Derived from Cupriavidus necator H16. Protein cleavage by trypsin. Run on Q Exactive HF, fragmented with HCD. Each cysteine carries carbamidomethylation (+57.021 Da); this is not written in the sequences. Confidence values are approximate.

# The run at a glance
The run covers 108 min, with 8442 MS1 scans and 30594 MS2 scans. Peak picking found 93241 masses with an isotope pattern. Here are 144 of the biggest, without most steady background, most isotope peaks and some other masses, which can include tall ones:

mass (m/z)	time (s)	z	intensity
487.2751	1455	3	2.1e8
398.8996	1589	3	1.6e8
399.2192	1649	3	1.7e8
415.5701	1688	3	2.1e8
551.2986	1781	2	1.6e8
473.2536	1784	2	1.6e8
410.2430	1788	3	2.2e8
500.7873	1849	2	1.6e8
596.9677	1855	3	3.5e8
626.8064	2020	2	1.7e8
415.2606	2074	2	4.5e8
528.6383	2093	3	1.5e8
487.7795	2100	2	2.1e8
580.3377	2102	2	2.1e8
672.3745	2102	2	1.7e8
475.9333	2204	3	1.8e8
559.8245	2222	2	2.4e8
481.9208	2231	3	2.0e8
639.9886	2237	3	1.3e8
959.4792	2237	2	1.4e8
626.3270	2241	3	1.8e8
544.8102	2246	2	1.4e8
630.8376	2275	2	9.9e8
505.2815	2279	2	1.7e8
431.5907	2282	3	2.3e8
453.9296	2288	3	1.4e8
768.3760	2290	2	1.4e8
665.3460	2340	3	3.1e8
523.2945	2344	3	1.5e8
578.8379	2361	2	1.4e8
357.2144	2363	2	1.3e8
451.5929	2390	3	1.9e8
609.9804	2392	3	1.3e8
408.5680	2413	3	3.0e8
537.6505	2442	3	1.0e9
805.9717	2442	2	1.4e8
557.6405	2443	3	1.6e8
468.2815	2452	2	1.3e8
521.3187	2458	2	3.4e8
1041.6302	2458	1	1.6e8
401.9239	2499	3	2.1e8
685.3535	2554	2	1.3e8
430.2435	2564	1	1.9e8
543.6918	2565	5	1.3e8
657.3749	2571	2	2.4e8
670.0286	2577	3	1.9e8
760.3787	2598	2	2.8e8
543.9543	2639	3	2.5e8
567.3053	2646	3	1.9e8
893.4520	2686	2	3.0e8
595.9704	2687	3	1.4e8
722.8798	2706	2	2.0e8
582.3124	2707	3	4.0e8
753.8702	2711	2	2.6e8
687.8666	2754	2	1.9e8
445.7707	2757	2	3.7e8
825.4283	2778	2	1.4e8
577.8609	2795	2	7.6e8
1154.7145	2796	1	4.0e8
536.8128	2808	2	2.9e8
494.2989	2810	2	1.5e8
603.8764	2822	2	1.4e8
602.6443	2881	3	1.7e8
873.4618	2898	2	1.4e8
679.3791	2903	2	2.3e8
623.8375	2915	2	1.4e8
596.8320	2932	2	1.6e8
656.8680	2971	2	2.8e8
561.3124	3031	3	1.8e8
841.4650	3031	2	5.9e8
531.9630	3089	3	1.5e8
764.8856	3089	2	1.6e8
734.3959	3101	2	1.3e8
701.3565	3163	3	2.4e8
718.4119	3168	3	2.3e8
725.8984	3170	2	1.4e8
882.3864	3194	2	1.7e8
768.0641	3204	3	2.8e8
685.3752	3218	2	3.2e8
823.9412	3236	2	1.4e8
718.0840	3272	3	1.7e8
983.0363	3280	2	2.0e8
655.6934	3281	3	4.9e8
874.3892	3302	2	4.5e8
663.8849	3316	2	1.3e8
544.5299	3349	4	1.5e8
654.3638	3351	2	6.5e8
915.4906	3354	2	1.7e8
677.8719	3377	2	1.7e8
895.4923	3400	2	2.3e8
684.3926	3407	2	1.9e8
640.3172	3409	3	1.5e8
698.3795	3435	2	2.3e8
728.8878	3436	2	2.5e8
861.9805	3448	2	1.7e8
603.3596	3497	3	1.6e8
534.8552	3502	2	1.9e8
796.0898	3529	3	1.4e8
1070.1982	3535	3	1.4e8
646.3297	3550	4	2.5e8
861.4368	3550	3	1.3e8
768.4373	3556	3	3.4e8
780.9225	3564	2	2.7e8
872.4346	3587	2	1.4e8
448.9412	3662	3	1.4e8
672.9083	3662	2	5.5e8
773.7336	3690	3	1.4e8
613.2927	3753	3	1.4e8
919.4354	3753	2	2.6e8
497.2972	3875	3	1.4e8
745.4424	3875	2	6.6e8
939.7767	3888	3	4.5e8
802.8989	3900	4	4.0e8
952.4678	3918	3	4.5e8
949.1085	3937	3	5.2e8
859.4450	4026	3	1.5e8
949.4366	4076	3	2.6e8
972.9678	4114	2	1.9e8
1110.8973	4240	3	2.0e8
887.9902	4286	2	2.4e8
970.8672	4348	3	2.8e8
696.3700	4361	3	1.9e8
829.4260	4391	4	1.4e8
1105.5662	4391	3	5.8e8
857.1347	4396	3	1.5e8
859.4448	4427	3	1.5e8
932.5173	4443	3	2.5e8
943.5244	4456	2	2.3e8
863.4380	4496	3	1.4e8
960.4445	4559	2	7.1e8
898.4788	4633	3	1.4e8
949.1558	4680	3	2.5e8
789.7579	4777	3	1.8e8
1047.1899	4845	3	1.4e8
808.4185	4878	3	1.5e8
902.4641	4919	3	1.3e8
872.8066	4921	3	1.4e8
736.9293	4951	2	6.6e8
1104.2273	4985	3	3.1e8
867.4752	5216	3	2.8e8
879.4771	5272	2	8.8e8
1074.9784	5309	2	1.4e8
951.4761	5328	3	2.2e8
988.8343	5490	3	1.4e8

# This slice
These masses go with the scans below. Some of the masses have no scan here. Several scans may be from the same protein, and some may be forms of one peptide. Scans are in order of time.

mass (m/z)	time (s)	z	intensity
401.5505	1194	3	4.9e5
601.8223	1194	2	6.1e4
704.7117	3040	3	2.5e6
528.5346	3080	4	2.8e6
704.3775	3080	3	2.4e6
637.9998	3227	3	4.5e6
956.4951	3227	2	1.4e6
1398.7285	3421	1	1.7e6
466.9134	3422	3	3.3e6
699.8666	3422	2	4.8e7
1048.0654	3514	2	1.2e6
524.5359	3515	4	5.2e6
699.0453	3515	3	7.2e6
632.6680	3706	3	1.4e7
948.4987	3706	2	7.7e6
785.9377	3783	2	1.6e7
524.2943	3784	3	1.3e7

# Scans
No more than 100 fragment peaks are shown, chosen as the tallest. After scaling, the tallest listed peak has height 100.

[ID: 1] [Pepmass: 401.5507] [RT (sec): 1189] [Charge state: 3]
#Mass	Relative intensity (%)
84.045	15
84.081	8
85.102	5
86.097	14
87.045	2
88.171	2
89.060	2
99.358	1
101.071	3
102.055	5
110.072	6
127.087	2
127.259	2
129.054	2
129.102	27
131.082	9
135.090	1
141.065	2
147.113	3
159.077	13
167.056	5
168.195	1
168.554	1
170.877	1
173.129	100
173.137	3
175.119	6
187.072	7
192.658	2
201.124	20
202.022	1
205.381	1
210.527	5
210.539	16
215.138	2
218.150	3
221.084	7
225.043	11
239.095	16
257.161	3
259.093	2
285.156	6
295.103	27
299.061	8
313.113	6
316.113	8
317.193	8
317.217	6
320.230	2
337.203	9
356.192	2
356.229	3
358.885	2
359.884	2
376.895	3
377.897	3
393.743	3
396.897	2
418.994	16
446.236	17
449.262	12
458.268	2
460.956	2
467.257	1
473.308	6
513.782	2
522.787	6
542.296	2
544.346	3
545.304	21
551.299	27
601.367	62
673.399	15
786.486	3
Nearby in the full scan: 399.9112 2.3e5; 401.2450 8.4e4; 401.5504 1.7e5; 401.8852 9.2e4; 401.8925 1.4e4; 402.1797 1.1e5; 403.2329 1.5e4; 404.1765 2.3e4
Fragment ions: y1 at 175.119, y3 at 317.193, y4 at 446.236, y5 at 545.304, y6 at 673.399, y6^2 at 337.203, y7 at 786.486, y7^2 at 393.743, y8^2 at 458.268, y9^2 at 522.787, y10^2 at 551.299, b2 at 159.077, y8-18^2 at 449.262, y9-18^2 at 513.782, y10-18^2 at 542.296, b2-18 at 141.065, a2 at 131.082, internal GEE at 316.113, Imm-E-18 at 84.045, Imm-K-17 at 84.081, Imm-L/I at 86.097, Imm-E at 102.055
Top hit: TGEEIKVEAAR (0.99)
From: Putative histone-like protein (hupB, Q7WX14)

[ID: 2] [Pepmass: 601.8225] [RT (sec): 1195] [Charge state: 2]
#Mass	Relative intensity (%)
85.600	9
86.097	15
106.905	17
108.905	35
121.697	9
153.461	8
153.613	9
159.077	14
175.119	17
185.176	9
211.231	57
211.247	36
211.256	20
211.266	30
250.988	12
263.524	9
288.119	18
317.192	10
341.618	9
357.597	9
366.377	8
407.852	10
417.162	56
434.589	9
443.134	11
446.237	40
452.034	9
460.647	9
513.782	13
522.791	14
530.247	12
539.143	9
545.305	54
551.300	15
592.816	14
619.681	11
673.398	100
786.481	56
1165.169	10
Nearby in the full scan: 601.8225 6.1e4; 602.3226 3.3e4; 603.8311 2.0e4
Same neutral mass as scan 1, in a different charge state and at about the same time. Shared peaks include that scan's y1, y3, y4, y5, y6, y7, y9^2 and y10^2.
Fragment ions: y1 at 175.119, y3 at 317.192, y4 at 446.237, y5 at 545.305, y6 at 673.398, y7 at 786.481, y9^2 at 522.791, y10^2 at 551.300, b2 at 159.077, b3 at 288.119, b4 at 417.162, b5 at 530.247, y9-18^2 at 513.782, precursor-18^2 at 592.816, Imm-L/I at 86.097
Top hit: TGEEIKVEAAR (0.99)
From: Putative histone-like protein (hupB, Q7WX14)

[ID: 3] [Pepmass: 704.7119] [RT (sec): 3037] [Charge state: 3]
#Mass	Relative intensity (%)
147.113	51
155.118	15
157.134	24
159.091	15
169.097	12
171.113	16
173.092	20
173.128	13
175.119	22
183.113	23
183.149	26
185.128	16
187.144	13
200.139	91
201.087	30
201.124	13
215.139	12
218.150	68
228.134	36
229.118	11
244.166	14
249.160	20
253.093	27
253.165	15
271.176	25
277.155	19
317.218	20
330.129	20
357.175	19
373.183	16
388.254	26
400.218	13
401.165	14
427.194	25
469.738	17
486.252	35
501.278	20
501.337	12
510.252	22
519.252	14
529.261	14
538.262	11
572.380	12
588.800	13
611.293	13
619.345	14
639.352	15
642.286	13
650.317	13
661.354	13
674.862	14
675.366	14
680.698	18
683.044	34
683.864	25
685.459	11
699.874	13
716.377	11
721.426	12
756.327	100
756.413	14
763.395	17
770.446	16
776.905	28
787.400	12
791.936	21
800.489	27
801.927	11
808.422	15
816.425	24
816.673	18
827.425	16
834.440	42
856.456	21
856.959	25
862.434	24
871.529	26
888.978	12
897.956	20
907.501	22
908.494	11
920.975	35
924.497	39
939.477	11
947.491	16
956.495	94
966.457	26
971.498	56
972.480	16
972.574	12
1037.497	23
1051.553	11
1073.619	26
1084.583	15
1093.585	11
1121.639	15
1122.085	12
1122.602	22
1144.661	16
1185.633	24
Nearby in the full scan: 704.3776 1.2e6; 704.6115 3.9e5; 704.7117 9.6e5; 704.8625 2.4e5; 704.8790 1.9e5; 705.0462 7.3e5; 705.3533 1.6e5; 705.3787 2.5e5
Fragment ions: y1 at 147.113, y2 at 218.150, y3 at 317.218, y4 at 388.254, y6 at 650.317, y7 at 763.395, y8 at 834.440, y9 at 971.498, y9^2 at 486.252, y10 at 1084.583, y11 at 1185.633, y13^2 at 699.874, y14^2 at 756.413, y15^2 at 791.936, y16^2 at 856.456, y17^2 at 920.975, y18^2 at 956.495, y19^3 at 680.698, b2 at 200.139, b3 at 271.176, b4 at 400.218, b5 at 529.261, b8 at 827.425, b12^2 at 639.352, b13^2 at 674.862, b16^2 at 862.434, b17^2 at 897.956, b18^2 at 947.491, y2-17 at 201.124, y8-18 at 816.425, y9-64 at 907.501, y17-64^2 at 888.978, y18-64^2 at 924.497, b2-17 at 183.113, b3-18 at 253.165, precursor-64^3 at 683.044, internal AL-28 at 157.134, internal AV at 171.113, internal AE-28 at 173.092, internal AL at 185.128, internal TL-28 at 187.144, internal AE at 201.087, internal TL at 215.139, internal LN at 228.134, internal AEE at 330.129, internal DAVA at 357.175, internal AEEA at 401.165, b13^2+i at 675.366, y16^2+i at 856.959
Top hit: AKAEEALNVTLHAIM[Oxidation]DAVAK isolated at M+1 (0.99)
From: Putative histone-like protein (hupB, Q7WX14)

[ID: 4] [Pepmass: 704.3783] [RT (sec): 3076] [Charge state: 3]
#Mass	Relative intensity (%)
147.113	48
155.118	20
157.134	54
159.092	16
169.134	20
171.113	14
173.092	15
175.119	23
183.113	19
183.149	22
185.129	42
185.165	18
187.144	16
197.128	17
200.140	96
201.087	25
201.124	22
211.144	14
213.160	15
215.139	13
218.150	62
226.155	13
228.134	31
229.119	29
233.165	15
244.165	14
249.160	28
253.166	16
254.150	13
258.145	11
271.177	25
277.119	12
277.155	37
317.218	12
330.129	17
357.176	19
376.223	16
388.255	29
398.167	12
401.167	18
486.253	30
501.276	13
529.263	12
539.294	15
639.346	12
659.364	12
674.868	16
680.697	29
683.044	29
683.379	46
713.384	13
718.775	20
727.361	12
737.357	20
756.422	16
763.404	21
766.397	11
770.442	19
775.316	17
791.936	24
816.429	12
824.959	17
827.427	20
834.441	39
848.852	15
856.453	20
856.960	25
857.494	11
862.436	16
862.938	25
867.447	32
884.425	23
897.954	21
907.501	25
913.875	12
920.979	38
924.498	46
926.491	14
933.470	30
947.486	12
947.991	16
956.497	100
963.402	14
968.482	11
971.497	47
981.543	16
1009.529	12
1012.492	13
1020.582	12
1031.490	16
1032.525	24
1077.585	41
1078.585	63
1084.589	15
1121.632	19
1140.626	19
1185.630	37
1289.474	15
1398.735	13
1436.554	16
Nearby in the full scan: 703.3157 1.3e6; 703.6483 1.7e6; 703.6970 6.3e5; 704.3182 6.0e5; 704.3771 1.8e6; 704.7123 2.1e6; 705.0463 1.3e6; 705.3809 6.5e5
Fragment ions: y1 at 147.113, y2 at 218.150, y3 at 317.218, y4 at 388.255, y7 at 763.404, y8 at 834.441, y9 at 971.497, y9^2 at 486.253, y10 at 1084.589, y11 at 1185.630, y13 at 1398.735, y14^2 at 756.422, y15^2 at 791.936, y16^2 at 856.453, y17^2 at 920.979, y18^2 at 956.497, y19^3 at 680.697, b2 at 200.140, b3 at 271.177, b5 at 529.263, b7 at 713.384, b8 at 827.427, b9 at 926.491, b11 at 1140.626, b12^2 at 639.346, b13^2 at 674.868, b16^2 at 862.436, b17^2 at 897.954, b18^2 at 947.486, y2-17 at 201.124, y8-64 at 770.442, y8-18 at 816.429, y9-64 at 907.501, y10-64 at 1020.582, y11-64 at 1121.632, y18-64^2 at 924.498, y18-17^2 at 947.991, b2-17 at 183.113, b3-18 at 253.166, b3-17 at 254.150, b10-18 at 1009.529, precursor-64^3 at 683.044, internal AL-28 at 157.134, internal AV at 171.113, internal AE-28 at 173.092, internal AL at 185.129, internal TL-28 at 187.144, internal TL-18 at 197.128, internal AE at 201.087, internal TL at 215.139, internal LN at 228.134, internal AEE at 330.129, internal DAVA at 357.176, internal AEEA at 401.167, precursor-64^3+i at 683.379, y16^2+i at 856.960, b16^2+i at 862.938
Top hit: AKAEEALNVTLHAIM[Oxidation]DAVAK (0.99)
From: Putative histone-like protein (hupB, Q7WX14)
Probably co-isolated: NPKPGQDFFPLTVDYIEK, charge 3, m/z 703.36; its peaks: b7 at 737.357, y6 at 766.397, y7 at 867.447, b8 at 884.425, b9 at 1031.490, y9 at 1077.585

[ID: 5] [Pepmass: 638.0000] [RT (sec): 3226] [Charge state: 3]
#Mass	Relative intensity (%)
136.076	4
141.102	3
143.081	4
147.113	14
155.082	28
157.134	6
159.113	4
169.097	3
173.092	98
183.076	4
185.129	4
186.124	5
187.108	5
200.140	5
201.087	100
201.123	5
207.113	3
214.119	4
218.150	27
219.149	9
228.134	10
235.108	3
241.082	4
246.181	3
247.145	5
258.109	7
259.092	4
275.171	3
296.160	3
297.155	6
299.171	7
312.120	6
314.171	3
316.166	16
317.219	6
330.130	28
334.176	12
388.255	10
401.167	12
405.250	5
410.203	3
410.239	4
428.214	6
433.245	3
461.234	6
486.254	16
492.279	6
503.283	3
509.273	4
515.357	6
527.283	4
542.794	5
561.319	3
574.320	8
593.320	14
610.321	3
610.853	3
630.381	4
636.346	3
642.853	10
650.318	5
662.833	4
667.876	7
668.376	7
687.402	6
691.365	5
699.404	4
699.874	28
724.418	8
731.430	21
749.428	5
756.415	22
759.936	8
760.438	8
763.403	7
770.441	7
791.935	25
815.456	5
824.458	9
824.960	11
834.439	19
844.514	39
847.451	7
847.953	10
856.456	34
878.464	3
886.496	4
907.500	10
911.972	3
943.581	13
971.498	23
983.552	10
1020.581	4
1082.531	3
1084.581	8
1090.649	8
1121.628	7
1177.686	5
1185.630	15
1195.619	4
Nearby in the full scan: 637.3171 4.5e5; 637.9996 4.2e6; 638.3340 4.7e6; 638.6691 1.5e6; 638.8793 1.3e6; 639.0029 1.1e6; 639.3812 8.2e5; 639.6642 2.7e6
Against scan 4, this peptide measures about 199.13 Da lighter. Recurring here: scan 4's y8, y9, y9^2, y10, y11, y14^2, y15^2 and y16^2. Shifted by that mass: that scan's b5 to 330.130 (b3 here).
Fragment ions: y1 at 147.113, y2 at 218.150, y3 at 317.219, y3^2 at 159.113, y4 at 388.255, y5 at 503.283, y6 at 650.318, y7 at 763.403, y8 at 834.439, y9 at 971.498, y9^2 at 486.254, y10 at 1084.581, y10^2 at 542.794, y11 at 1185.630, y11^2 at 593.320, y12^2 at 642.853, y13^2 at 699.874, y14^2 at 756.415, y15^2 at 791.935, y16^2 at 856.456, b2 at 201.087, b3 at 330.130, b4 at 401.167, y2-18 at 200.140, y2-17 at 201.123, y7-64 at 699.404, y8-64 at 770.441, y9-64 at 907.500, y10-64 at 1020.581, y11-64 at 1121.628, y11-64^2 at 561.319, y12-64^2 at 610.853, y13-64^2 at 667.876, y13-17^2 at 691.365, y14-64^2 at 724.418, y15-64^2 at 759.936, y16-64^2 at 824.458, y16-18^2 at 847.451, y17-18^2 at 911.972, b2-18 at 183.076, b3-18 at 312.120, a2 at 173.092, internal AL-28 at 157.134, internal AL at 185.129, internal NV-28 at 186.124, internal NV at 214.119, internal LN at 228.134, internal EE-18 at 241.082, internal EE at 259.092, internal EAL-18 at 296.160, internal ALN at 299.171, internal EAL at 314.171, internal EALN at 428.214, y13-64^2+i at 668.376, y15-64^2+i at 760.438, y16-64^2+i at 824.960, y16-18^2+i at 847.953
Top hit: AEEALNVTLHAIM[Oxidation]DAVAK (0.99)
From: Putative histone-like protein (hupB, Q7WX14)

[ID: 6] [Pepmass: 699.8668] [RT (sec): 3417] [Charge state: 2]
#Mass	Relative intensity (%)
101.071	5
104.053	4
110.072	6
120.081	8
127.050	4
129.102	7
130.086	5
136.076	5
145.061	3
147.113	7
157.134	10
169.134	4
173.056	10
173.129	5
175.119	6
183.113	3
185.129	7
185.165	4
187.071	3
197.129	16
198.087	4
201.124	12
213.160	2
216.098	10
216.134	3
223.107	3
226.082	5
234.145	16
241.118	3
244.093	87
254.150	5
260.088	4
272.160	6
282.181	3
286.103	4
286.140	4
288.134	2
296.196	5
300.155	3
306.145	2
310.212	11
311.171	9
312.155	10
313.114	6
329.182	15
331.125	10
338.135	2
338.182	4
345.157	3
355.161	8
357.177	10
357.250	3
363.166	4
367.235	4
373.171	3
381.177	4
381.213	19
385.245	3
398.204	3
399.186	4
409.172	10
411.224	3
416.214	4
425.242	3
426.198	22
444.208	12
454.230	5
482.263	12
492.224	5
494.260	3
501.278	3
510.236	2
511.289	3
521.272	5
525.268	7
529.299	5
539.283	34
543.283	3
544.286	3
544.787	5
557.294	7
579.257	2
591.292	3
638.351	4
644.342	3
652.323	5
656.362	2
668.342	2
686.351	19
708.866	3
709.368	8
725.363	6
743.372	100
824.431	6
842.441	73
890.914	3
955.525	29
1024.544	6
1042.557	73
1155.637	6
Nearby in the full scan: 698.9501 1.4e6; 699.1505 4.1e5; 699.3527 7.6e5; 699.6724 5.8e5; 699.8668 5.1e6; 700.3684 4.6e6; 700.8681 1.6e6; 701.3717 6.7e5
Fragment ions: y1 at 147.113, y2 at 234.145, y3 at 381.213, y4 at 482.263, y5 at 539.283, y6 at 686.351, y7 at 743.372, y8 at 842.441, y9 at 955.525, y10 at 1042.557, y11 at 1155.637, b2 at 173.056, b3 at 244.093, b4 at 357.177, b5 at 444.208, b6 at 557.294, b7 at 656.362, y1-18 at 129.102, y1-17 at 130.086, y2-18 at 216.134, y5-18 at 521.272, y6-18 at 668.342, y7-18 at 725.363, y8-18 at 824.431, y10-18 at 1024.544, b3-18 at 226.082, b5-18 at 426.198, b7-18 at 638.351, a2 at 145.061, a3 at 216.098, a4 at 329.182, a5 at 416.214, a6 at 529.299, internal AL-28 at 157.134, internal LS-28 at 173.129, internal LS-18 at 183.113, internal AL at 185.129, internal LV-28 at 185.165, internal DA at 187.071, internal LS at 201.124, internal LV at 213.160, internal ALS-18 at 254.150, internal ALS at 272.160, internal FGT-18 at 288.134, internal DAL at 300.155, internal FGT at 306.145, internal GFGT at 363.166, internal ALSL at 385.245, Imm-F at 120.081
Top hit: GDALSLVGFGTFSK (0.99)
From: Putative histone-like protein (hupB, Q7WX14)

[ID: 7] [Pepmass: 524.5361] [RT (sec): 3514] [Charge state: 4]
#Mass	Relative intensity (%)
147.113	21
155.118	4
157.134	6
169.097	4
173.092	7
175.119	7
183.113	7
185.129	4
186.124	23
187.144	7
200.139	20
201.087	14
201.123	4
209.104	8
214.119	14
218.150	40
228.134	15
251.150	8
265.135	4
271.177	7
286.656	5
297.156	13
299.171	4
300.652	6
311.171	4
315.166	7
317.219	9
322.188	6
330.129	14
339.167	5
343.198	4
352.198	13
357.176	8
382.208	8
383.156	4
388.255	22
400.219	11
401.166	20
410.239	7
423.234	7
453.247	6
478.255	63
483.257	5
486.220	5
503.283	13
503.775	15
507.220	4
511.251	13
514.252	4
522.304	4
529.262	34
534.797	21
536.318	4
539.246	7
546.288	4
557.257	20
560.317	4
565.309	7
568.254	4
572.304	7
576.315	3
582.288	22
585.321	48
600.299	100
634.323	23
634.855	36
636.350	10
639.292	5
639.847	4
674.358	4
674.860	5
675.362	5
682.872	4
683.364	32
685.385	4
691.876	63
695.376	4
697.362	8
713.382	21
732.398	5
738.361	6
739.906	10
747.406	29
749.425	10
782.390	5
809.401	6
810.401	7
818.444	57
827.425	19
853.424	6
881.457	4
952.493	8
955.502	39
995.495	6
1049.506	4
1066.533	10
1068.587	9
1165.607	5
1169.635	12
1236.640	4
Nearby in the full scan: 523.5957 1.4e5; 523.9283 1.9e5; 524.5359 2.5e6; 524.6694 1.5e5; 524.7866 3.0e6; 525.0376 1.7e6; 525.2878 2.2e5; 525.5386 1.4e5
Compared with scan 4, the neutral mass is about 16.00 Da lighter. The peaks in common include that scan's b5, b7, b8, b13^2, y1, y2, y3 and y4. Shifted by that mass, divided by the ion's charge: scan 4's y7 to 747.406, y8 to 818.444, y9 to 955.502, y9^2 to 478.255, y10 to 1068.587.
Fragment ions: y1 at 147.113, y2 at 218.150, y3 at 317.219, y4 at 388.255, y5 at 503.283, y6 at 634.323, y7 at 747.406, y8 at 818.444, y9 at 955.502, y9^2 at 478.255, y10 at 1068.587, y10^2 at 534.797, y11 at 1169.635, y11^2 at 585.321, y12^2 at 634.855, y13^2 at 691.876, y19^3 at 675.362, b2 at 200.139, b3 at 271.177, b4 at 400.219, b5 at 529.262, b5^2 at 265.135, b6 at 600.299, b6^2 at 300.652, b7 at 713.382, b8 at 827.425, b13^2 at 674.860, y2-17 at 201.123, y11-18^2 at 576.315, y13-18^2 at 682.872, y13-17^2 at 683.364, y14-17^2 at 739.906, b2-17 at 183.113, b4-18 at 382.208, b5-18 at 511.251, b6-18 at 582.288, b7-18 at 695.376, b8-17 at 810.401, a6 at 572.304, a7 at 685.385, internal AL-28 at 157.134, internal AE-28 at 173.092, internal AL at 185.129, internal NV-28 at 186.124, internal AE at 201.087, internal HA at 209.104, internal NV at 214.119, internal LN at 228.134, internal LH at 251.150, internal NVT-18 at 297.156, internal ALN at 299.171, internal NVT at 315.166, internal LHA at 322.188, internal AEE at 330.129, internal TLH at 352.198, internal DAVA at 357.176, internal AEEA at 401.166, internal TLHA at 423.234
Top hit: AKAEEALNVTLHAIMDAVAK (0.99)
From: Putative histone-like protein (hupB, Q7WX14)

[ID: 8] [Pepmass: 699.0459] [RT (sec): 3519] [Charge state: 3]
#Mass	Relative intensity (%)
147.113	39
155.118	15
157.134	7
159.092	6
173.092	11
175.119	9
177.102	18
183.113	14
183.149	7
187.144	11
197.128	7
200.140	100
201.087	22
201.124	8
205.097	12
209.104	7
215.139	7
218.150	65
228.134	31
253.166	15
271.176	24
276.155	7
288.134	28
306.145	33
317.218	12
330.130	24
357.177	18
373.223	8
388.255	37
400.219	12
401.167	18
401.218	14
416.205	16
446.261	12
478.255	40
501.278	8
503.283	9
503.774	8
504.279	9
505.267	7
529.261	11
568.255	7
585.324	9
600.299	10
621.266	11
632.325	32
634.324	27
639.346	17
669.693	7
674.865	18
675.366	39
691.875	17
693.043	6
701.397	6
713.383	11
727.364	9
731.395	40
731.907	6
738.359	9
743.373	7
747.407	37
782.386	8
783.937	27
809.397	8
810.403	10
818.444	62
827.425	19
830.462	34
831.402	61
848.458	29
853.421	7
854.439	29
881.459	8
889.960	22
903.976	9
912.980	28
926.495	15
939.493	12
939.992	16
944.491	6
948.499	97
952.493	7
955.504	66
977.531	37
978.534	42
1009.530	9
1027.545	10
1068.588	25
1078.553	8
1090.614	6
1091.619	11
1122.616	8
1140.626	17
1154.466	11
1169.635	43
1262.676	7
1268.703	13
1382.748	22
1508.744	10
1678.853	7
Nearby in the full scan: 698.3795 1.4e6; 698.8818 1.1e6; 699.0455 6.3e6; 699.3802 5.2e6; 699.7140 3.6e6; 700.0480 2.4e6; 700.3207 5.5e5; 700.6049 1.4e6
Same neutral mass as scan 7, in a different charge state and at about the same time. Shared peaks include scan 7's y8, y9, y9^2, y10, y11, y11^2, y13^2 and y19^3.
Fragment ions: y1 at 147.113, y2 at 218.150, y3 at 317.218, y4 at 388.255, y5 at 503.283, y6 at 634.324, y7 at 747.407, y8 at 818.444, y9 at 955.504, y9^2 at 478.255, y10 at 1068.588, y11 at 1169.635, y11^2 at 585.324, y12 at 1268.703, y13 at 1382.748, y13^2 at 691.875, y15^2 at 783.937, y16^2 at 848.458, y17^2 at 912.980, y18^2 at 948.499, y19^3 at 675.366, b2 at 200.140, b3 at 271.176, b4 at 400.219, b5 at 529.261, b6 at 600.299, b7 at 713.383, b8 at 827.425, b9 at 926.495, b10 at 1027.545, b11 at 1140.626, b12^2 at 639.346, b13^2 at 674.865, b16^2 at 854.439, b17^2 at 889.960, b18^2 at 939.493, y2-17 at 201.124, y17-18^2 at 903.976, y18-17^2 at 939.992, b2-17 at 183.113, b3-18 at 253.166, b8-17 at 810.403, b10-18 at 1009.530, b10-18^2 at 505.267, b11-18 at 1122.616, precursor-18^3 at 693.043, internal AE-28 at 173.092, internal TL-28 at 187.144, internal TL-18 at 197.128, internal AE at 201.087, internal HA at 209.104, internal TL at 215.139, internal LN at 228.134, internal AEE at 330.130, internal DAVA at 357.177, internal AEEA at 401.167
Top hit: AKAEEALNVTLHAIMDAVAK (0.99)
From: Putative histone-like protein (hupB, Q7WX14)
Probably co-isolated: GFTLFVVGEGIEK, charge 2, m/z 698.38; its peaks: b2 at 205.097, y2 at 276.155, b3 at 306.145, y4 at 446.261, y6 at 632.325, y7 at 731.395, y8 at 830.462, y9 at 977.531, y10 at 1090.614

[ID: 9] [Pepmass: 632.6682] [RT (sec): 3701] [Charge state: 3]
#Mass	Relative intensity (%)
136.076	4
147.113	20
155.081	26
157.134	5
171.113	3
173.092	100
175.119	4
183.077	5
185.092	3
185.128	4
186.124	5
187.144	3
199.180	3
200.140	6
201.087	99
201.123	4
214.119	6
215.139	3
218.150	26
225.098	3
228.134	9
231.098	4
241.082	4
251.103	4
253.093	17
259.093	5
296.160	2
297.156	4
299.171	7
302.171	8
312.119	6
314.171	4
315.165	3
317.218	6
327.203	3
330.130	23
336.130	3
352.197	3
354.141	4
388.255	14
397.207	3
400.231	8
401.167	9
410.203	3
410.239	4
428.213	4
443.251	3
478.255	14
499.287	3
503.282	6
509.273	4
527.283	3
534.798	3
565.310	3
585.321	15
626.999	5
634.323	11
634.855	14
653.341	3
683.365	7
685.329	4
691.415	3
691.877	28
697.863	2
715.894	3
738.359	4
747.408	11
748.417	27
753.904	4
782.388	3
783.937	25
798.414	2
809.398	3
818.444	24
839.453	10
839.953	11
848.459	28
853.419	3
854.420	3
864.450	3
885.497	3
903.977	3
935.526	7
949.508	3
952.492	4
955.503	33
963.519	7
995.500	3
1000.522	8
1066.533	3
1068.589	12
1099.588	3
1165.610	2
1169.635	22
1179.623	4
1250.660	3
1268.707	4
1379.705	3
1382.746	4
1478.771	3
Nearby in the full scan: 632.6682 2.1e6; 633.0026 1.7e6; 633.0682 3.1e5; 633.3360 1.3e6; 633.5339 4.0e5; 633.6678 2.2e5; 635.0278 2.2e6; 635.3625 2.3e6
Relative to scan 5, this peptide measures about 16.00 Da lighter. The peaks in common include that scan's b2, b3, b4, y1, y2, y3, y4 and y5. Shifted by that mass, divided by the ion's charge: that scan's y6 to 634.323, y7 to 747.408, y8 to 818.444, y9 to 955.503, y9^2 to 478.255.
Fragment ions: y1 at 147.113, y2 at 218.150, y3 at 317.218, y4 at 388.255, y5 at 503.282, y6 at 634.323, y7 at 747.408, y8 at 818.444, y9 at 955.503, y9^2 at 478.255, y10 at 1068.589, y10^2 at 534.798, y11 at 1169.635, y11^2 at 585.321, y12 at 1268.707, y12^2 at 634.855, y13 at 1382.746, y13^2 at 691.877, y14^2 at 748.417, y15^2 at 783.937, y16^2 at 848.459, b2 at 201.087, b3 at 330.130, b4 at 401.167, y2-18 at 200.140, y2-17 at 201.123, y13-17^2 at 683.365, y16-18^2 at 839.453, y16-17^2 at 839.953, y17-18^2 at 903.977, b2-18 at 183.077, b3-18 at 312.119, a2 at 173.092, internal AL-28 at 157.134, internal AV at 171.113, internal AL at 185.128, internal NV-28 at 186.124, internal TL-28 at 187.144, internal NV at 214.119, internal TL at 215.139, internal LN at 228.134, internal EE-28 at 231.098, internal EE-18 at 241.082, internal EE at 259.093, internal EAL-18 at 296.160, internal NVT-18 at 297.156, internal ALN at 299.171, internal EAL at 314.171, internal NVT at 315.165, internal LNV at 327.203, internal TLH at 352.197, internal EALN at 428.213
Top hit: AEEALNVTLHAIMDAVAK (0.99)
From: Putative histone-like protein (hupB, Q7WX14)

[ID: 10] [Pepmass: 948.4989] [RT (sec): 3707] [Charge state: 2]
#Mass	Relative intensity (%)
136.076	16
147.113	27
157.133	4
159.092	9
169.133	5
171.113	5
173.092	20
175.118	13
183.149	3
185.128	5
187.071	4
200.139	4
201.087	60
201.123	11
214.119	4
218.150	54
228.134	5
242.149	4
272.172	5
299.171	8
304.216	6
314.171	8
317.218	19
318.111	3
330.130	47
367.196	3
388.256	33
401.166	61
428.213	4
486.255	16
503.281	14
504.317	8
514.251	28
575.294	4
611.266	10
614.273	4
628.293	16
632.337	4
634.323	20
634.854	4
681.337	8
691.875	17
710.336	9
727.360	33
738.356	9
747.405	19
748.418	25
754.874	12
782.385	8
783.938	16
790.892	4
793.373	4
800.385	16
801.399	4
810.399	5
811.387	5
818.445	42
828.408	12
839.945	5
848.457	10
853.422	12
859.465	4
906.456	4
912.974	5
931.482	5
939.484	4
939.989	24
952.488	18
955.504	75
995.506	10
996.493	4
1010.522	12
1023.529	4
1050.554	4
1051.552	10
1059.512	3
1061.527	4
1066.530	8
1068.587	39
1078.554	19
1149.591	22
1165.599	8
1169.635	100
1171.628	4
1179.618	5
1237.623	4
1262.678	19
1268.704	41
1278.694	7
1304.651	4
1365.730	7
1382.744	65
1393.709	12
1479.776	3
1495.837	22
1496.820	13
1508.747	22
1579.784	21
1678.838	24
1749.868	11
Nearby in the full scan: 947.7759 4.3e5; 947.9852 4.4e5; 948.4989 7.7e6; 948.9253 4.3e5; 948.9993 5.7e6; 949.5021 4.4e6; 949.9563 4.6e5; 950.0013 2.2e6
The same neutral mass as scan 9, at another charge and at about the same time. Shared peaks include scan 9's y11, y12, y12^2, y13, y13^2, y14^2, y15^2 and y16^2.
Fragment ions: y1 at 147.113, y2 at 218.150, y3 at 317.218, y4 at 388.256, y5 at 503.281, y6 at 634.323, y7 at 747.405, y8 at 818.445, y9 at 955.504, y10 at 1068.587, y11 at 1169.635, y12 at 1268.704, y12^2 at 634.854, y13 at 1382.744, y13^2 at 691.875, y14 at 1495.837, y14^2 at 748.418, y15^2 at 783.938, y16^2 at 848.457, y17^2 at 912.974, b2 at 201.087, b3 at 330.130, b4 at 401.166, b5 at 514.251, b6 at 628.293, b7 at 727.360, b8 at 828.408, b10 at 1078.554, b11 at 1149.591, b11^2 at 575.294, b12 at 1262.678, b13 at 1393.709, b14 at 1508.747, b14^2 at 754.874, b15 at 1579.784, b16 at 1678.838, b17 at 1749.868, y2-18 at 200.139, y2-17 at 201.123, y5-17 at 486.255, y10-17 at 1051.552, y13-17 at 1365.730, y16-17^2 at 839.945, b6-17 at 611.266, b7-17 at 710.336, b8-18 at 810.399, b8-17 at 811.387, b10-17 at 1061.527, a2 at 173.092, a10 at 1050.554, precursor-18^2 at 939.484, precursor-17^2 at 939.989, internal AL-28 at 157.133, internal AV at 171.113, internal AL at 185.128, internal DA at 187.071, internal NV at 214.119, internal LN at 228.134, internal AVA at 242.149, internal ALN at 299.171, internal EAL at 314.171, internal MDA at 318.111, internal EALN at 428.213
Top hit: AEEALNVTLHAIMDAVAK (0.99)
From: Putative histone-like protein (hupB, Q7WX14)

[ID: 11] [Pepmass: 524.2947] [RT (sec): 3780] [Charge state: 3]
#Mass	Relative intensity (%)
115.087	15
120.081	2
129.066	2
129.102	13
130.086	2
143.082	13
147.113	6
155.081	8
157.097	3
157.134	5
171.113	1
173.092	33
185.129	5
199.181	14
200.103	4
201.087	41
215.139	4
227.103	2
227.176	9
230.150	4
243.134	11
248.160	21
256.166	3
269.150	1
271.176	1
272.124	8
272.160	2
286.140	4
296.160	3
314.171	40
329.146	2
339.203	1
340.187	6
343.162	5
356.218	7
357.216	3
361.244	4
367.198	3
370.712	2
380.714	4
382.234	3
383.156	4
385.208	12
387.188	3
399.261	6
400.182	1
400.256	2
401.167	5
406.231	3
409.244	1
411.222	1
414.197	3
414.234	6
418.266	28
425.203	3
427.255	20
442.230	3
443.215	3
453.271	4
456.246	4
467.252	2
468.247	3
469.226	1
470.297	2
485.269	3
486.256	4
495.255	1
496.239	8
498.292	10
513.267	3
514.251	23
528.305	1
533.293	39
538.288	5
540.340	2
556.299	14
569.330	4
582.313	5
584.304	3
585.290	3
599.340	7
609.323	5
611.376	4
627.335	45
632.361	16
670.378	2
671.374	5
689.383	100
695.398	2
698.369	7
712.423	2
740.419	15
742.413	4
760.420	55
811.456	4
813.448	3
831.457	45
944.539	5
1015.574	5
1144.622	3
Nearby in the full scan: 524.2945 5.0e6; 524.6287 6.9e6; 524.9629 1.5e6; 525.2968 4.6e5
Fragment ions: y1 at 147.113, y2 at 248.160, y3 at 361.244, y4 at 418.266, y5 at 533.293, y6 at 632.361, y7 at 689.383, y8 at 760.420, y8^2 at 380.714, y9 at 831.457, y10 at 944.539, y11 at 1015.574, y12 at 1144.622, b2 at 201.087, b3 at 314.171, b4 at 427.255, b5 at 556.299, b6 at 627.335, b7 at 740.419, b8 at 811.456, y1-18 at 129.102, y1-17 at 130.086, y2-18 at 230.150, y4-18 at 400.256, y7-18 at 671.374, y8-18 at 742.413, y9-18 at 813.448, b3-18 at 296.160, b4-18 at 409.244, b5-18 at 538.288, b6-18 at 609.323, a2 at 173.092, a4 at 399.261, a5 at 528.305, a6 at 599.340, a7 at 712.423, internal AA-28 at 115.087, internal AG at 129.066, internal AA at 143.082, internal GV at 157.097, internal AI-28 at 157.134, internal GL at 171.113, internal AI at 185.129, internal LI-28 at 199.181, internal AAG at 200.103, internal LT at 215.139, internal LI at 227.176, internal EL at 243.134, internal AIA at 256.166, internal GVD at 272.124, internal GLT at 272.160, internal DGL at 286.140, internal GVDG at 329.146, internal AGVD at 343.162, internal ELI at 356.218, internal EAIA at 385.208, internal DGLT at 387.188
Top hit: AELIEAIAAGVDGLTK (0.99)
From: Putative histone-like protein (hupB, Q7WX14)

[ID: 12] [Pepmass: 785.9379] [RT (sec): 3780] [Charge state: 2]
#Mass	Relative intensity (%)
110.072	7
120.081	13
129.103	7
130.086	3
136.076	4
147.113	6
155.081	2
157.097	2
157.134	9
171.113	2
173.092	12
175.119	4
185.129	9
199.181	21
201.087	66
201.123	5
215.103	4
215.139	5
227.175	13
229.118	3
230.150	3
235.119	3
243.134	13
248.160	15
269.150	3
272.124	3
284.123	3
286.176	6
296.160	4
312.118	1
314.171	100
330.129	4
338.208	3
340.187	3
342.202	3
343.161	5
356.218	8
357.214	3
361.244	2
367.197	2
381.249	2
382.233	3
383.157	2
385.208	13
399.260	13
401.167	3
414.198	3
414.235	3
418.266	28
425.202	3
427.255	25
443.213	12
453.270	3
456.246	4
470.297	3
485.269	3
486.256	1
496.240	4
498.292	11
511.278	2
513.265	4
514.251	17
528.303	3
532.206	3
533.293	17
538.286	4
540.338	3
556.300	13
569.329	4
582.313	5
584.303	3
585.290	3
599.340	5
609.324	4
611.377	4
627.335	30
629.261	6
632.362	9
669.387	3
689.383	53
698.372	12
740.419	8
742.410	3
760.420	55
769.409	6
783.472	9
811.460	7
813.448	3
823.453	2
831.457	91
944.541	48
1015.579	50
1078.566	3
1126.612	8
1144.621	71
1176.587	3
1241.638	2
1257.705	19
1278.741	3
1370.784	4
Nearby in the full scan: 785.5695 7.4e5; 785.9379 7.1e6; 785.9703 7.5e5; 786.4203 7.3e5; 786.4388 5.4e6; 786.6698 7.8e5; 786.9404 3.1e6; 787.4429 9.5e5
The same neutral mass as scan 11, in a different charge state and at about the same time. Shared peaks include that scan's y5, y6, y7, y8, y9, y10, y11 and y12.
Fragment ions: y1 at 147.113, y2 at 248.160, y3 at 361.244, y4 at 418.266, y5 at 533.293, y6 at 632.362, y7 at 689.383, y8 at 760.420, y9 at 831.457, y10 at 944.541, y11 at 1015.579, y12 at 1144.621, y13 at 1257.705, y14 at 1370.784, b2 at 201.087, b3 at 314.171, b4 at 427.255, b5 at 556.300, b6 at 627.335, b7 at 740.419, b8 at 811.460, y1-18 at 129.103, y1-17 at 130.086, y2-18 at 230.150, y8-18 at 742.410, y9-18 at 813.448, y12-18 at 1126.612, b3-18 at 296.160, b5-18 at 538.286, b6-18 at 609.324, a2 at 173.092, a3 at 286.176, a4 at 399.260, a5 at 528.303, a6 at 599.340, internal GV at 157.097, internal AI-28 at 157.134, internal GL at 171.113, internal AI at 185.129, internal LI-28 at 199.181, internal VD at 215.103, internal LT at 215.139, internal LI at 227.175, internal EL at 243.134, internal GVD at 272.124, internal ELI-18 at 338.208, internal AGVD at 343.161, internal ELI at 356.218, internal EAIA at 385.208
Top hit: AELIEAIAAGVDGLTK (0.99)
From: Putative histone-like protein (hupB, Q7WX14)

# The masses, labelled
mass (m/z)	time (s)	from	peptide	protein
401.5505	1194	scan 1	TGEEIKVEAAR	hupB
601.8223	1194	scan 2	TGEEIKVEAAR	hupB
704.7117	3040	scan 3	AKAEEALNVTLHAIM[Oxidation]DAVAK isolated at M+1	hupB
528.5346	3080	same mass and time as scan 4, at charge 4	AKAEEALNVTLHAIM[Oxidation]DAVAK	hupB
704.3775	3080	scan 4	AKAEEALNVTLHAIM[Oxidation]DAVAK	hupB
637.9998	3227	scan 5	AEEALNVTLHAIM[Oxidation]DAVAK	hupB
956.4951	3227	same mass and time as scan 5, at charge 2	AEEALNVTLHAIM[Oxidation]DAVAK	hupB
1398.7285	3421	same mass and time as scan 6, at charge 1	GDALSLVGFGTFSK	hupB
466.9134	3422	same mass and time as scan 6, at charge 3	GDALSLVGFGTFSK	hupB
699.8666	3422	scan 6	GDALSLVGFGTFSK	hupB
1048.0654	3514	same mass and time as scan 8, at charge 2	AKAEEALNVTLHAIMDAVAK	hupB
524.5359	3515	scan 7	AKAEEALNVTLHAIMDAVAK	hupB
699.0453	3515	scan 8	AKAEEALNVTLHAIMDAVAK	hupB
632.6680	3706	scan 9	AEEALNVTLHAIMDAVAK	hupB
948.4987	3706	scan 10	AEEALNVTLHAIMDAVAK	hupB
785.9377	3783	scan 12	AELIEAIAAGVDGLTK	hupB
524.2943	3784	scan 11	AELIEAIAAGVDGLTK	hupB

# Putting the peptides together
- Scans 1, 2, 3, 4, 5, 6, 7, 8, 9, 10, 11 and 12: 5 peptides of Putative histone-like protein (hupB, Q7WX14). These scans cover residues 25-74 and 87-97 of its 114 residues.